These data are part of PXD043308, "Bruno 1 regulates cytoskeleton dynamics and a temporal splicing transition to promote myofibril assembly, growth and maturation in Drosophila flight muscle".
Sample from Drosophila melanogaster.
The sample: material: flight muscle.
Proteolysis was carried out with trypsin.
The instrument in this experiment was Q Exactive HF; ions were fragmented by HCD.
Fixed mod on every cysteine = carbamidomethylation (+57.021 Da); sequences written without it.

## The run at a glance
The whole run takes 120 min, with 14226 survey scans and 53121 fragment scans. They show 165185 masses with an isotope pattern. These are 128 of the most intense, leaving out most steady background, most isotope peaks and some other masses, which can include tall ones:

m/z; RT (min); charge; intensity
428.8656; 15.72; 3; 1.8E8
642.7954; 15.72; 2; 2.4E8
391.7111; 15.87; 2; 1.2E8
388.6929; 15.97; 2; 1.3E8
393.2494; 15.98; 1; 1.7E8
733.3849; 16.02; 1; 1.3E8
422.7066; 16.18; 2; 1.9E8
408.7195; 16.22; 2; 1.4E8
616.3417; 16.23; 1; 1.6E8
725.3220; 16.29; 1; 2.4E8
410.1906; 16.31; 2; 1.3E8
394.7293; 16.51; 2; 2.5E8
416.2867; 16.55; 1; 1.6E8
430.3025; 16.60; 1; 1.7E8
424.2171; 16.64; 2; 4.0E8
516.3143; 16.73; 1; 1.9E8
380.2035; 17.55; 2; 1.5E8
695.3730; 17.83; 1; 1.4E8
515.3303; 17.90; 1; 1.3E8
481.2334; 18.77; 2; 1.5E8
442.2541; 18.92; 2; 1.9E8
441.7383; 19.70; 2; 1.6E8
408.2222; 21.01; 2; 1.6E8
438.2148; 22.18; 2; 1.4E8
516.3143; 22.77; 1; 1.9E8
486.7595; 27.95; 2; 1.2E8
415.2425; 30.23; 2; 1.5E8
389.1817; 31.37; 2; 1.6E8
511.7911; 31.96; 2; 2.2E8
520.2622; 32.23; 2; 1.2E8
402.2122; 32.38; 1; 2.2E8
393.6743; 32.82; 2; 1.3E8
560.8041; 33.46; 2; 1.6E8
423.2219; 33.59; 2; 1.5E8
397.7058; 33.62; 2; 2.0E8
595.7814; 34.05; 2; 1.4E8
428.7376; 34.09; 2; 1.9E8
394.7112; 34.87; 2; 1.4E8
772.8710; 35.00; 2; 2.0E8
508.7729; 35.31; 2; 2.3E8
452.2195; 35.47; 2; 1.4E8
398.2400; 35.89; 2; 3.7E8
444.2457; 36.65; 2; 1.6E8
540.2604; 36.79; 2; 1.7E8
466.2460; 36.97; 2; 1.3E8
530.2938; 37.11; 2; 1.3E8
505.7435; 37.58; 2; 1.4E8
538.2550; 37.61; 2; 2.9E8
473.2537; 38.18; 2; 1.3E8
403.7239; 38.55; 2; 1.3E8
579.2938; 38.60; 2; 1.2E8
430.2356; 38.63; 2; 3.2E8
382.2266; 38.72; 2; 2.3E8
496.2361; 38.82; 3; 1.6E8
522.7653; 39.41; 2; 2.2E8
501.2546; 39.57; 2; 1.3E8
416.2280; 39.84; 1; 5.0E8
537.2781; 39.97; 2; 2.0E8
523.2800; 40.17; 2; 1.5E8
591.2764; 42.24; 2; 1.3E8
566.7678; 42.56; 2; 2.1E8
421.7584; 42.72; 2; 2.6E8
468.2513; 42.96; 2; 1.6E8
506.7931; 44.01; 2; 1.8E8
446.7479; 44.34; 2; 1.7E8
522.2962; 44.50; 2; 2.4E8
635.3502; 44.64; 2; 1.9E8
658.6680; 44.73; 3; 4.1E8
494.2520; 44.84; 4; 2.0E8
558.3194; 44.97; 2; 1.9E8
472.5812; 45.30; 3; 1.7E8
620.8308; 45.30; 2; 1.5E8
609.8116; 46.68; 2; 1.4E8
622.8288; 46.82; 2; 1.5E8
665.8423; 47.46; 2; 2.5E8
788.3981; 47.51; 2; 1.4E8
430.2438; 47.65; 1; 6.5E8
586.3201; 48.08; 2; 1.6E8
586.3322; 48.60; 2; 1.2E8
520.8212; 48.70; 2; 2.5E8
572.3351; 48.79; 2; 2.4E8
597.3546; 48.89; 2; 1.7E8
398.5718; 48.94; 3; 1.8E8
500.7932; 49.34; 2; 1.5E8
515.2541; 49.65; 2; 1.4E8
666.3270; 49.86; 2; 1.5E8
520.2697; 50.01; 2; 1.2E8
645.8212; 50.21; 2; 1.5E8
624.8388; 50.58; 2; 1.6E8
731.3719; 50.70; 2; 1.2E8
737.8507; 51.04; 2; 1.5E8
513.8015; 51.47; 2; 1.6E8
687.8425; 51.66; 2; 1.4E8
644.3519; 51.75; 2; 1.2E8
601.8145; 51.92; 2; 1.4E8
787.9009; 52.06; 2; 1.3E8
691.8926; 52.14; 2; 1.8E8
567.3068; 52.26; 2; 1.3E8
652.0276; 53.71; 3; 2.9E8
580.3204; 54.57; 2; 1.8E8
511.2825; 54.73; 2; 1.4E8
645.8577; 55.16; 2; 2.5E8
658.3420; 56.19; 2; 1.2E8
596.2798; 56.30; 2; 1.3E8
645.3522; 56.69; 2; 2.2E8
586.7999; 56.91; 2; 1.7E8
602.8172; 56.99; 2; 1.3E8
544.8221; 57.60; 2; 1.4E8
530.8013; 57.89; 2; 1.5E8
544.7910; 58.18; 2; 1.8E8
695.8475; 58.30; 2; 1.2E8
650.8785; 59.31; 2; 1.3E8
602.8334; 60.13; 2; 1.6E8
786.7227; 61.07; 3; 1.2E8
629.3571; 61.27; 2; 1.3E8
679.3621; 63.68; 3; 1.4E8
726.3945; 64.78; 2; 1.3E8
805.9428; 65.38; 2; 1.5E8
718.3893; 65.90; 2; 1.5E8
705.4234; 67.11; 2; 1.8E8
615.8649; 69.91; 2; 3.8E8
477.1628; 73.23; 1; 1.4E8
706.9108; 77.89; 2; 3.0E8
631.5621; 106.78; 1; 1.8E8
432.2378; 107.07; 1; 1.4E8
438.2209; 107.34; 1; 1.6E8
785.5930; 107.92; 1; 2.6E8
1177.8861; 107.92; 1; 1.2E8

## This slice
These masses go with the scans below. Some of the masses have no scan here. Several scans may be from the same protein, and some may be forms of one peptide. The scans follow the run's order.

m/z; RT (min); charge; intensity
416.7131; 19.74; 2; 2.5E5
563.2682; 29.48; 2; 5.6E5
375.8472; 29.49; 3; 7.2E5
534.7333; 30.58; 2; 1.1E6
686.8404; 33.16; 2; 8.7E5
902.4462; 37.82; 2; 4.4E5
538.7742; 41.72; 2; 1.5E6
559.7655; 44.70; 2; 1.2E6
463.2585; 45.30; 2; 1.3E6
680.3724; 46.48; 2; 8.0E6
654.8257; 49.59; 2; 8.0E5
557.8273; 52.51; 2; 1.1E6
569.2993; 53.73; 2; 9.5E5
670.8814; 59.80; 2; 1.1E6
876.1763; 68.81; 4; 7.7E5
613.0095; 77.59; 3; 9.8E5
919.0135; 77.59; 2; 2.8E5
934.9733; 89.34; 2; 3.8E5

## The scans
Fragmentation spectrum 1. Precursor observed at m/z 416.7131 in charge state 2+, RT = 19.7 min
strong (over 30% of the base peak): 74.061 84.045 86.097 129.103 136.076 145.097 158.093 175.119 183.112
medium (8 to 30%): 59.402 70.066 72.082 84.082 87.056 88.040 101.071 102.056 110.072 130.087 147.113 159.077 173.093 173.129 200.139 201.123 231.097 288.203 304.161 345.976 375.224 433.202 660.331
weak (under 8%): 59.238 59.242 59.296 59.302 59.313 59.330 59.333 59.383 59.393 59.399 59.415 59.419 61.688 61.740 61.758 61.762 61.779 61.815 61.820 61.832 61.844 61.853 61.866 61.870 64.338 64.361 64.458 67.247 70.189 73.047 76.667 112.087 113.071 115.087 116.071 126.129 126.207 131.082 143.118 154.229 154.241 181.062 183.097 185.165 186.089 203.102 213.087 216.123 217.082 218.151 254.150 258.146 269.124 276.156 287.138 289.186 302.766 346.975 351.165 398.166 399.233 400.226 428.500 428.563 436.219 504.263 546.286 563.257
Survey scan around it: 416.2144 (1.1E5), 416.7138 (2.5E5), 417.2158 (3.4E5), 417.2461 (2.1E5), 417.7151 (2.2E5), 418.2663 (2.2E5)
Annotated peaks:
a(1) 74.061
E-H2O immonium 84.045
L/I immonium 86.097
N immonium 87.056
E immonium 102.056
R-NH3 immonium 112.087
a(2) 145.097
y(1)-NH3 158.093
b(2) 173.093
y(1) 175.119
b(3)-H2O 269.124
b(3) 287.138
y(2) 304.161
b(4) 400.226
y(3) 433.202
y(4) 546.286
y(5) 660.331
Possible sequences: {"TANIEER": "99%"}
Source protein: [F-actin]-monooxygenase Mical (Mical, Q86BA1)

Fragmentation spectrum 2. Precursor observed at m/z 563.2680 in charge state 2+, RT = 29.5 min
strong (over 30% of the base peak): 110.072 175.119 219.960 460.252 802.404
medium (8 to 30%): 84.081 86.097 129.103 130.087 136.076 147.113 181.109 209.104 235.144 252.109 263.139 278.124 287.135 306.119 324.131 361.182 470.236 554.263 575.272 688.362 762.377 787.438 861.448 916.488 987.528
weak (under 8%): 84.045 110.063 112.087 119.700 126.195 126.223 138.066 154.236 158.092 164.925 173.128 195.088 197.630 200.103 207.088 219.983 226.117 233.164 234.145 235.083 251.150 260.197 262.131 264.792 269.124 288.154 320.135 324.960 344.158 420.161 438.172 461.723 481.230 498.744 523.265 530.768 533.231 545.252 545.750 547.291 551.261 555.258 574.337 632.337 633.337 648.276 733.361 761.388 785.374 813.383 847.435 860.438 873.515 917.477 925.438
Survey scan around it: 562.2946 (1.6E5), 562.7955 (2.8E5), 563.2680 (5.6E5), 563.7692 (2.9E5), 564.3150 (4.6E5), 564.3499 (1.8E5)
Annotated peaks:
E-H2O immonium 84.045
L/I immonium 86.097
H immonium 110.072
R-NH3 immonium 112.087
y(1)-NH3 158.092
y(1) 175.119
int GH 195.088
int HN 252.109
y(2)-NH3 287.135
b(3)-H2O 306.119
b(3) 324.131
y(3)-NH3 344.158
y(3) 361.182
b(4)-H2O 420.161
b(4) 438.172
y(4) 460.252
y(8)-NH3++ 461.723
y(8)++ 470.236
y(9)++ 498.744
a(5) 523.265
b(5) 551.261
precursor-H2O++ 554.263
y(5) 575.272
b(6)-H2O 648.276
y(6) 688.362
y(7)-NH3 785.374
y(7) 802.404
Possible sequences: {"EGHNLDVGER": "99%"}
Source protein: [F-actin]-monooxygenase Mical (Mical, Q86BA1)

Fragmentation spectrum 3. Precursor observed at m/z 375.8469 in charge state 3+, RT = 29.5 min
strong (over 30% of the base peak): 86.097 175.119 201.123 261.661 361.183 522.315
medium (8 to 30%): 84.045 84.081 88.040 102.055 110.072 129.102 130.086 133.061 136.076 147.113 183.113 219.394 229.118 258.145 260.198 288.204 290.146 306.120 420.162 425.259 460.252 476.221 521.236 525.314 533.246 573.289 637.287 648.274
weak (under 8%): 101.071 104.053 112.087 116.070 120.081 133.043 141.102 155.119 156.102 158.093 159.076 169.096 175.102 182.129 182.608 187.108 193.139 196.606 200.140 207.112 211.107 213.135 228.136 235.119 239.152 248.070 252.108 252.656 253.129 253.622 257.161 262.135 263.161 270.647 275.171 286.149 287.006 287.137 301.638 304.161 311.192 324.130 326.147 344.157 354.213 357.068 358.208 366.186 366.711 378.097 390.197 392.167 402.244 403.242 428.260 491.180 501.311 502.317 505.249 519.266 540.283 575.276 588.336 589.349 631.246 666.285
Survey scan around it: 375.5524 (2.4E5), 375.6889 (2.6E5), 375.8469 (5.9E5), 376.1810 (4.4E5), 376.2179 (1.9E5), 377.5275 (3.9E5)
Same neutral mass as scan 2, at another charge and at about the same time. Recurring here: scan 2's b(3), y(1), y(3), y(4) and y(5).
Annotated peaks:
E-H2O immonium 84.045
L/I immonium 86.097
D immonium 88.040
a(1) 102.055
H immonium 110.072
R-NH3 immonium 112.087
y(1)-NH3 158.093
a(2) 159.076
y(1) 175.119
y(2)-H2O 286.149
y(2)-NH3 287.137
y(2) 304.161
b(3)-H2O 306.120
b(3) 324.130
y(3)-NH3 344.157
y(3) 361.183
b(4)-H2O 420.162
y(4) 460.252
b(5)-H2O 533.246
y(5) 575.276
b(6)-H2O 648.274
b(6) 666.285
Possible sequences: {"EGHNLDVGER": "99%"}
Source protein: [F-actin]-monooxygenase Mical (Mical, Q86BA1)

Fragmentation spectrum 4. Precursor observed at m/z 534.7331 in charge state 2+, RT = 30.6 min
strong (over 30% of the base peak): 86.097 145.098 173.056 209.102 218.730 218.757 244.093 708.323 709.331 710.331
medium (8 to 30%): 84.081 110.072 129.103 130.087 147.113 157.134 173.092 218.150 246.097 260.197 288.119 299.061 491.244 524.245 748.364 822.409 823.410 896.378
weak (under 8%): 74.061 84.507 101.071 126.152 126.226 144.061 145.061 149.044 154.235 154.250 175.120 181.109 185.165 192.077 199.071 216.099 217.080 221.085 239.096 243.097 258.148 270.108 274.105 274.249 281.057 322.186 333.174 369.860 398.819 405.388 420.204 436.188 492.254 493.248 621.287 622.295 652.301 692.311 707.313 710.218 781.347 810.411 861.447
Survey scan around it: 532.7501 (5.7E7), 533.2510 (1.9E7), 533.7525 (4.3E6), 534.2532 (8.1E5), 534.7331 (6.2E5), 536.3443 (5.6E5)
Annotated peaks:
a(1) 74.061
Q immonium 101.071
a(2) 145.098
b(2) 173.092
y(1) 175.120
b(3)-H2O 270.108
b(3) 288.119
y(4) 524.245
y(5) 652.301
y(6) 781.347
y(7) 896.378
Possible sequences: {"TADEQFSDR": "90%"}
Source protein: [F-actin]-monooxygenase Mical (Mical, Q86BA1)
Probably co-isolated: AHIAQLCEK (2+), giving y(1) 147.113, b(2) 209.102, b(3) 322.186, y(3) 436.188, y(6) 748.364, y(7) 861.447

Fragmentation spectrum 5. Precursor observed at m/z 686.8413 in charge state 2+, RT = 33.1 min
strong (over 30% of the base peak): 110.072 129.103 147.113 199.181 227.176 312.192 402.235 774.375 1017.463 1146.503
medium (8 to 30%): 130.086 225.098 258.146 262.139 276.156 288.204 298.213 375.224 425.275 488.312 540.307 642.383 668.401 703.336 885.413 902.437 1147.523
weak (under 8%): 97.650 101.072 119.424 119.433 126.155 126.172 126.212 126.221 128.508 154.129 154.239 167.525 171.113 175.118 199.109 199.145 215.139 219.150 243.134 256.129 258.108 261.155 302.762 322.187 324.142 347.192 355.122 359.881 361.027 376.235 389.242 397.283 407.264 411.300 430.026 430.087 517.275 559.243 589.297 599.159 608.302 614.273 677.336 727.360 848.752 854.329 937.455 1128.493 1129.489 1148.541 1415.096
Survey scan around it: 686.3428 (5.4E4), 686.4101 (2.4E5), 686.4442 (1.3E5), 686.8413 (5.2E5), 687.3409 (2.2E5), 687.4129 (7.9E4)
Annotated peaks:
Q immonium 101.072
y(1)-H2O 129.103
y(1)-NH3 130.086
y(1) 147.113
a(2) 199.181
int LE-CO 215.139
b(2) 227.176
int LE 243.134
y(2)-H2O 258.146
y(2) 276.156
y(3) 347.192
y(5) 589.297
y(6) 703.336
y(7) 774.375
y(8)-NH3 885.413
y(8) 902.437
y(9) 1017.463
y(10)-H2O 1128.493
y(10)-NH3 1129.489
y(10) 1146.503
Possible sequences: {"LLEDQANNQAEK": "99%"}
Source protein: [F-actin]-monooxygenase Mical (Mical, Q86BA1)

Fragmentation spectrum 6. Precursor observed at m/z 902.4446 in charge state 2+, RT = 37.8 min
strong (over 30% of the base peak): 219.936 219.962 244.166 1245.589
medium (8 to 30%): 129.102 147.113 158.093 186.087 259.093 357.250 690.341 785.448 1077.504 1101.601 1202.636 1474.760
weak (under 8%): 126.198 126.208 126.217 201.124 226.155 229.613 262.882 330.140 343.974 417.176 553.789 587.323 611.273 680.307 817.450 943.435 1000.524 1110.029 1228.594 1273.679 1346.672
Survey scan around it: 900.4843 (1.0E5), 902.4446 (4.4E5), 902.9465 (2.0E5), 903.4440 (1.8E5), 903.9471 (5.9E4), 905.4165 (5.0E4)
Annotated peaks:
y(1)-H2O 129.102
y(1) 147.113
a(2) 158.093
b(2) 186.087
int TV 201.124
y(2)-H2O 226.155
y(2) 244.166
b(4) 330.140
y(3) 357.250
b(5) 417.176
y(7) 785.448
y(9) 1000.524
y(10) 1101.601
y(11) 1202.636
y(12) 1273.679
y(14) 1474.760
Possible sequences: {"NAGSSNATTNTNNTVIPK": "99%"}
Source protein: [F-actin]-monooxygenase Mical (Mical, Q86BA1)

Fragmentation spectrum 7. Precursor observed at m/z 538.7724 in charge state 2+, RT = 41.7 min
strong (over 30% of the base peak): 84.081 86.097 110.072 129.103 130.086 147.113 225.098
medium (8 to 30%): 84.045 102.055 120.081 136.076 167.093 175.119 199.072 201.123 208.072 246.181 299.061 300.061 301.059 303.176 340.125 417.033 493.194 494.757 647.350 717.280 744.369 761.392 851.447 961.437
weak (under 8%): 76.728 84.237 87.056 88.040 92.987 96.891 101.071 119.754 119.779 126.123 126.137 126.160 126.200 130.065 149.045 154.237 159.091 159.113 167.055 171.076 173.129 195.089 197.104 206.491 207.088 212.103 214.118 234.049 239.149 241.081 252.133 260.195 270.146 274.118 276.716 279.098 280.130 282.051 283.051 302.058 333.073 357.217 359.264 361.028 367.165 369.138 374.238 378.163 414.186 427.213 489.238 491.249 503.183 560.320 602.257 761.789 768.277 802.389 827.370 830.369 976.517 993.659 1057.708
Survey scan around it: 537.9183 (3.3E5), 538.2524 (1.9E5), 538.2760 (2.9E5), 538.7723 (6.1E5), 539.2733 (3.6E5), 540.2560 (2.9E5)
Annotated peaks:
E-H2O immonium 84.045
K-NH3 immonium 84.081
N immonium 87.056
Q immonium 101.071
a(1) 102.055
y(1)-H2O 129.103
y(1)-NH3 130.086
y(1) 147.113
W immonium 159.091
b(2)-H2O 199.072
y(2) 246.181
y(3) 374.238
y(4) 560.320
y(5) 647.350
y(6)-NH3 744.369
y(6) 761.392
Possible sequences: {"ESVNSWQVK": "98%"}
Source protein: [F-actin]-monooxygenase Mical (Mical, Q86BA1)

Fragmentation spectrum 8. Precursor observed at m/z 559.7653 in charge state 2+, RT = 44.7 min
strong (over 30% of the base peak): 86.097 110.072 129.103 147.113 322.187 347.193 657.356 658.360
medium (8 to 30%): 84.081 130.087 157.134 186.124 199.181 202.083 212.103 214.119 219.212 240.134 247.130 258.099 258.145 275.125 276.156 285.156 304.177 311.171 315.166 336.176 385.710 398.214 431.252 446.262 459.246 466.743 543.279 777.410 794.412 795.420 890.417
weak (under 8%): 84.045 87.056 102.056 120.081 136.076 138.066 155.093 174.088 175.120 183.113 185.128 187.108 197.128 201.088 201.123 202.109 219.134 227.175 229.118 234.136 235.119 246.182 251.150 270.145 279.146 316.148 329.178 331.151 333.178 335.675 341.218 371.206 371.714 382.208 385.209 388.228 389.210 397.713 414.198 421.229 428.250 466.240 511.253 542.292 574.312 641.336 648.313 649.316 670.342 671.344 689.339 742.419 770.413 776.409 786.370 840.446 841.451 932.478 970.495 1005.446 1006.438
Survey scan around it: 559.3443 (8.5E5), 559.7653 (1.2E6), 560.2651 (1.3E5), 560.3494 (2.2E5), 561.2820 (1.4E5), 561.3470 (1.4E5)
Annotated peaks:
L/I immonium 86.097
N immonium 87.056
y(1) 175.120
a(2) 201.123
b(2) 229.118
y(4)-NH3++ 279.146
b(3) 316.148
y(3)-NH3 371.206
y(3) 388.228
y(4) 574.312
y(5) 689.339
y(7) 890.417
y(8) 1005.446
Possible sequences: {"IDSNDWNVR": "90%"}
Source protein: [F-actin]-monooxygenase Mical (Mical, Q86BA1)

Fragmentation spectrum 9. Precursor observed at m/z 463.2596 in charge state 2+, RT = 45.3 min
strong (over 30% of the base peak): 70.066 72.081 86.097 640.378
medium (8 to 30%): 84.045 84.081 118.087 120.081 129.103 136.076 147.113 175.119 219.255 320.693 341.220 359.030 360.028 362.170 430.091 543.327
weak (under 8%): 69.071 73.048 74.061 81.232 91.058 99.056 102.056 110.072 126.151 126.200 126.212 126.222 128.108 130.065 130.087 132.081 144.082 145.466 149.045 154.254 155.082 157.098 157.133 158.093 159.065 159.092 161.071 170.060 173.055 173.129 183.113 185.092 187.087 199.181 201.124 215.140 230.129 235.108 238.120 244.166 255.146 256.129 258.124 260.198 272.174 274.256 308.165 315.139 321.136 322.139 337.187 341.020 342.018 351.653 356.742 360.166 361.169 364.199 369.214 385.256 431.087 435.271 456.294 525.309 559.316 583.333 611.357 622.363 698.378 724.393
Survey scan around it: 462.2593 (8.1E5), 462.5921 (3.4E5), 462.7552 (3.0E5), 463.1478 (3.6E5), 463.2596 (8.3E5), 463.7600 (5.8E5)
Annotated peaks:
P immonium 70.066
L/I immonium 86.097
y(1)-NH3 158.093
b(2) 173.055
y(1) 175.119
int PSA-H2O 238.120
y(2)-NH3 255.146
int PSA 256.129
y(2) 272.174
y(6)++ 320.693
int IPSA 369.214
y(3) 385.256
y(4) 456.294
y(5)-H2O 525.309
y(5) 543.327
y(6)-H2O 622.363
y(6) 640.378
Possible sequences: {"GDIPSALPR": "99%"}
Source protein: [F-actin]-monooxygenase Mical (Mical, Q86BA1)

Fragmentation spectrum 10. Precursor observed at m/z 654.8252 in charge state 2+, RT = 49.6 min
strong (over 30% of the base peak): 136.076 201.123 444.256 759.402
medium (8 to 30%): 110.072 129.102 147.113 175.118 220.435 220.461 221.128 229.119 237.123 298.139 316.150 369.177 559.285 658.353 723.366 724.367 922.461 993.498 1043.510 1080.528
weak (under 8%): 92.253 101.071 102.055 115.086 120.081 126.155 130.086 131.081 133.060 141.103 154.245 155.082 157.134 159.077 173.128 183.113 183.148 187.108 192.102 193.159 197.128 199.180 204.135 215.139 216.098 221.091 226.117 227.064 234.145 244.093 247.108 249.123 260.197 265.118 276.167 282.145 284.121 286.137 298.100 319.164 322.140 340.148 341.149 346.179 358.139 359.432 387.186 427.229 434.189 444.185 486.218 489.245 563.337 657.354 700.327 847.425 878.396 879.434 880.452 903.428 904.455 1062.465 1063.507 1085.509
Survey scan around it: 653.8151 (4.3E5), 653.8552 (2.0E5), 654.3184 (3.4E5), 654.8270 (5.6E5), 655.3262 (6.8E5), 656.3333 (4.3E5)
Annotated peaks:
int SA-CO 131.081
Y immonium 136.076
int SA 159.077
y(1) 175.118
a(2) 201.123
b(2) 229.119
int YT-CO 237.123
int YT-H2O 247.108
int YT 265.118
y(2) 276.167
int DPA 284.121
b(3)-H2O 298.139
b(3) 316.150
int SAY 322.140
b(4)-H2O 369.177
b(4) 387.186
y(4)-NH3 427.229
y(4) 444.256
y(5) 559.285
y(6) 658.353
y(7) 759.402
y(8)-H2O 904.455
y(8) 922.461
y(9) 993.498
y(10)-NH3 1063.507
y(10) 1080.528
Possible sequences: {"DISAYTVDPATR": "99%"}
Source protein: [F-actin]-monooxygenase Mical (Mical, Q86BA1)

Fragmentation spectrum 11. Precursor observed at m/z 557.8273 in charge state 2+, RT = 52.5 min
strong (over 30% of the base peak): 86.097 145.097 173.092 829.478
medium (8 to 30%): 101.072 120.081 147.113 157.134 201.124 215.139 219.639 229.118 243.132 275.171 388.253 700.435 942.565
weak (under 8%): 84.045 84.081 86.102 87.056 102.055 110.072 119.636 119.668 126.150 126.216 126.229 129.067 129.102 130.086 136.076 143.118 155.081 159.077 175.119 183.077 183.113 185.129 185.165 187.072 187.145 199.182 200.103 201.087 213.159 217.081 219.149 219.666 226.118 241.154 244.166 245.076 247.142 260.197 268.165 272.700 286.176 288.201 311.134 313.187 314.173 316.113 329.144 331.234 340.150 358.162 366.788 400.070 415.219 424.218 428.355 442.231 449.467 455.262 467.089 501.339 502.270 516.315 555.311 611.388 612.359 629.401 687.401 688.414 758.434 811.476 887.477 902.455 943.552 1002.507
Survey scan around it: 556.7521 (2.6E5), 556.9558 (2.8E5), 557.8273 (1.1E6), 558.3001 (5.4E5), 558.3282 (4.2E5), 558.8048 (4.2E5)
Annotated peaks:
E-H2O immonium 84.045
K-NH3 immonium 84.081
L/I immonium 86.097
Q immonium 101.072
E immonium 102.055
int GA 129.067
y(1)-H2O 129.102
y(1)-NH3 130.086
a(2) 145.097
y(1) 147.113
b(2)-H2O 155.081
int AI-CO 157.134
b(2) 173.092
int EA-H2O 183.077
int AI 185.129
int AQ 200.103
int EA 201.087
y(2)-NH3 201.124
int IE-CO 215.139
int IE 243.132
b(3)-H2O 268.165
y(3) 275.171
b(3) 286.176
int EAQ-H2O 311.134
int AQL 313.187
int AIE 314.173
int EAQ 329.144
y(4) 388.253
b(4) 415.219
int IEAQ 442.231
y(5) 501.339
y(6) 629.401
y(7) 700.435
y(8) 829.478
y(9) 942.565
Possible sequences: {"TAIEAQLLGAK": "99%"}
Source protein: [F-actin]-monooxygenase Mical (Mical, Q86BA1)

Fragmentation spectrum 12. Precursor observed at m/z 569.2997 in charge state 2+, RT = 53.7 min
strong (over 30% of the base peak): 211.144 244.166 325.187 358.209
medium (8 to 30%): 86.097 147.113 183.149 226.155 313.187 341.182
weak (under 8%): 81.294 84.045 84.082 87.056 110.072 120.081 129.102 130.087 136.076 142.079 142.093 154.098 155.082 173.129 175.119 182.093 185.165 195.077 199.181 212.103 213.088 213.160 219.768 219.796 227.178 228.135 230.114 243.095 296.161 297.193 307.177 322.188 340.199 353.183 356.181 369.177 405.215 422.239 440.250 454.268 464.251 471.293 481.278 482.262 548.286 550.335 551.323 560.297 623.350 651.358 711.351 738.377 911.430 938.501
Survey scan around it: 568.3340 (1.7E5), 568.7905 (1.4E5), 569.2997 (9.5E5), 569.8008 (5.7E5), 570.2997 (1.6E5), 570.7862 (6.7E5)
Annotated peaks:
Q-NH3 immonium 84.045
L/I immonium 86.097
F immonium 120.081
y(1) 175.119
b(2)-H2O 182.093
y(3)-NH3 358.209
precursor-H2O++ 560.297
y(5) 623.350
y(6) 738.377
y(8) 938.501
Possible sequences: {"QASLDTFSLR": "40%", "QALSDTFSLR": "5%", "something else": "55%"}
Two adjacent residues could be the other way round.
Source protein: [F-actin]-monooxygenase Mical (Mical, Q86BA1), if the peptide is right

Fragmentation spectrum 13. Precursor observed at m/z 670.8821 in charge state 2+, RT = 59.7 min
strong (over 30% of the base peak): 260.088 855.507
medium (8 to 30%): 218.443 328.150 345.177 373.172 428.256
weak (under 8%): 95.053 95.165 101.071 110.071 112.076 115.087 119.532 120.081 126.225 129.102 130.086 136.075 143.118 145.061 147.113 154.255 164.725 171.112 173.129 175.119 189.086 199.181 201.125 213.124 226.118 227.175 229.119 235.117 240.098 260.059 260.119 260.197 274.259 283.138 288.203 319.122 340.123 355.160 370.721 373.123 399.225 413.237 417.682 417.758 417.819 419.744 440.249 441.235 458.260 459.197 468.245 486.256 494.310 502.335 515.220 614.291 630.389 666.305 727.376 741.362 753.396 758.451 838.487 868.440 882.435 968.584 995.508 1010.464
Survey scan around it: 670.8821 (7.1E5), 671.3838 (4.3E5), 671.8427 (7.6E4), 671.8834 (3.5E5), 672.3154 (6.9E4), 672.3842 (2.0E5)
Annotated peaks:
Q immonium 101.071
b(2) 145.061
y(1) 175.119
int LL-CO 199.181
int DL-CO 201.125
int PQ 226.118
int LL 227.175
int DL 229.119
b(3) 260.088
int PQG 283.138
y(2) 288.203
a(4) 345.177
b(4)-H2O 355.160
y(7)-H2O++ 370.721
b(4) 373.172
int GDLL 399.225
y(8)-NH3++ 419.744
y(8)++ 428.256
a(5) 458.260
b(5)-H2O 468.245
b(5) 486.256
y(4) 502.335
y(6) 630.389
y(7) 758.451
y(8) 855.507
y(9) 968.584
Possible sequences: {"SGDLLPQGATLLR": "99%"}
Source protein: [F-actin]-monooxygenase Mical (Mical, Q86BA1)

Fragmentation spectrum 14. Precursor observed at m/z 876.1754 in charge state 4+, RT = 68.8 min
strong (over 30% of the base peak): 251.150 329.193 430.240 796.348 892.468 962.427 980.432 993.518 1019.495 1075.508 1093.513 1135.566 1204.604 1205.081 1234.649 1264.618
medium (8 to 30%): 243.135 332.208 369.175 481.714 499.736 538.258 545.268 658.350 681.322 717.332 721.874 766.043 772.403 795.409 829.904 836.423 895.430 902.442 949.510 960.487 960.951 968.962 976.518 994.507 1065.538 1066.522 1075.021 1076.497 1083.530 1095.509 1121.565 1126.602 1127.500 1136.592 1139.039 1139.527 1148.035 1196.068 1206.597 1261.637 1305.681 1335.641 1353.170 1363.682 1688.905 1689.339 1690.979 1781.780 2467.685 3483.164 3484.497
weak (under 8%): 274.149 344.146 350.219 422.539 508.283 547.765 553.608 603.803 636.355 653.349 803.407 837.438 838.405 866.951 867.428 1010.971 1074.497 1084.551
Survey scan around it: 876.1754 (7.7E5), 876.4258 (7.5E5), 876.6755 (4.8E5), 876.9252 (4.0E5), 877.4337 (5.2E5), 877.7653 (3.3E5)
Annotated peaks:
int LE 243.135
b(2) 251.150
y(3) 329.193
b(3)-H2O 332.208
b(3) 350.219
y(4) 430.240
b(9)-H2O++ 481.714
b(10)-H2O++ 538.258
y(5) 545.268
y(15)+++ 553.608
b(11)++ 603.803
y(12)++ 653.349
y(6) 658.350
b(6) 681.322
y(13)++ 721.874
y(14)++ 772.403
y(7) 795.409
b(7) 796.348
y(21)+++ 803.407
y(15)++ 829.904
y(8) 892.468
y(16)++ 895.430
y(24)+++ 902.442
b(9)-H2O 962.427
y(17)++ 968.962
b(9) 980.432
y(9) 993.518
y(18)-NH3++ 1010.971
y(18)++ 1019.495
y(19)-NH3++ 1075.021
b(10)-H2O 1075.508
y(19)++ 1083.530
b(10) 1093.513
y(10) 1121.565
y(20)-H2O++ 1139.039
y(20)-NH3++ 1139.527
y(20)++ 1148.035
y(21)-NH3++ 1196.068
y(21)++ 1204.604
b(11) 1206.597
y(11) 1234.649
y(12) 1305.681
b(12) 1335.641
y(24)++ 1353.170
Possible sequences: {"HLVDTDDPSILEQTFMDTHALQTPHLDTPGR isolated at M+1": "99%"}
Source protein: [F-actin]-monooxygenase Mical (Mical, Q86BA1)

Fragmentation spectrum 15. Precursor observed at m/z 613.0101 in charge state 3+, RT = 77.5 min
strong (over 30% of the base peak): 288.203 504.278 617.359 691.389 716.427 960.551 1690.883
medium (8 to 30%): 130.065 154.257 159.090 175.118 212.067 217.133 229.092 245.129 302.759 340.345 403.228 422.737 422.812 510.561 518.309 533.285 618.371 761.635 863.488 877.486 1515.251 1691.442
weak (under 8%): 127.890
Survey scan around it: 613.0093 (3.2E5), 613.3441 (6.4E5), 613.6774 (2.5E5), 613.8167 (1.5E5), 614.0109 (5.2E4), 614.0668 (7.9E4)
Annotated peaks:
W immonium 159.090
y(1) 175.118
b(2)-NH3 212.067
int PF-CO 217.133
b(2) 229.092
int PF 245.129
y(2) 288.203
y(3) 403.228
y(4) 504.278
y(5) 617.359
b(6) 691.389
y(6) 716.427
y(7) 863.488
y(8) 960.551
Possible sequences: {"NNVLHLWPFVITDLR": "99%"}
Source protein: [F-actin]-monooxygenase Mical (Mical, Q86BA1)

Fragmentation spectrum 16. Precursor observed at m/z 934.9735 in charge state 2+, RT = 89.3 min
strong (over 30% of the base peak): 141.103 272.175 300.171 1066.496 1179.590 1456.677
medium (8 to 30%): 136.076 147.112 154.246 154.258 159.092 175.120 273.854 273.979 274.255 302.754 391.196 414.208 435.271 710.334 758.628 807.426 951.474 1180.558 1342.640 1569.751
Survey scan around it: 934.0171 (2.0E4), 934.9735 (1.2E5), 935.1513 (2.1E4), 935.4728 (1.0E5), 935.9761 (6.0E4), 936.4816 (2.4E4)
Annotated peaks:
Y immonium 136.076
W immonium 159.092
y(1) 175.120
a(2) 272.175
b(2) 300.171
int LNY 391.196
y(3) 435.271
y(5) 710.334
y(7) 951.474
y(8) 1066.496
y(9) 1179.590
y(10) 1342.640
y(11) 1456.677
y(12) 1569.751
Possible sequences: {"IWLNYLDQICDLFR": "99%"}
Source protein: [F-actin]-monooxygenase Mical (Mical, Q86BA1)

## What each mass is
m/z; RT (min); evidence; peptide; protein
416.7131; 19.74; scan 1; TANIEER; Mical
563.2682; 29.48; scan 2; EGHNLDVGER; Mical
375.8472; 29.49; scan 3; EGHNLDVGER; Mical
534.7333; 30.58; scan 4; TADEQFSDR; Mical
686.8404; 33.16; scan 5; LLEDQANNQAEK; Mical
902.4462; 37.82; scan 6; NAGSSNATTNTNNTVIPK; Mical
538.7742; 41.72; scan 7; ESVNSWQVK; Mical
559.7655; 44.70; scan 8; IDSNDWNVR; Mical
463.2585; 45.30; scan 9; GDIPSALPR; Mical
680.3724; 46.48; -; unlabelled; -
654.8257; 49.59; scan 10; DISAYTVDPATR; Mical
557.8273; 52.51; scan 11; TAIEAQLLGAK; Mical
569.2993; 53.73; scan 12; QASLDTFSLR (only a guess); Mical, if the peptide is right
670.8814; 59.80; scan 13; SGDLLPQGATLLR; Mical
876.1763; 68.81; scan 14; HLVDTDDPSILEQTFMDTHALQTPHLDTPGR isolated at M+1; Mical
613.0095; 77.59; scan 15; NNVLHLWPFVITDLR; Mical
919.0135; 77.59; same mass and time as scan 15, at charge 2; NNVLHLWPFVITDLR; Mical
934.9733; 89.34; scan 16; IWLNYLDQICDLFR; Mical

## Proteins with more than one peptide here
- Scans 1, 2, 3, 4, 5, 6, 7, 8, 9, 10, 11, 13, 14, 15 and 16: 14 peptides of [F-actin]-monooxygenase Mical (Mical, Q86BA1). These scans cover residues 142-152, 165-179, 496-507, 514-553, 558-570, 656-669, 786-792, 883-900, 930-938, 1006-1015, 1039-1056 and 1690-1701 of its 4723 residues. Scan 12 may belong here too.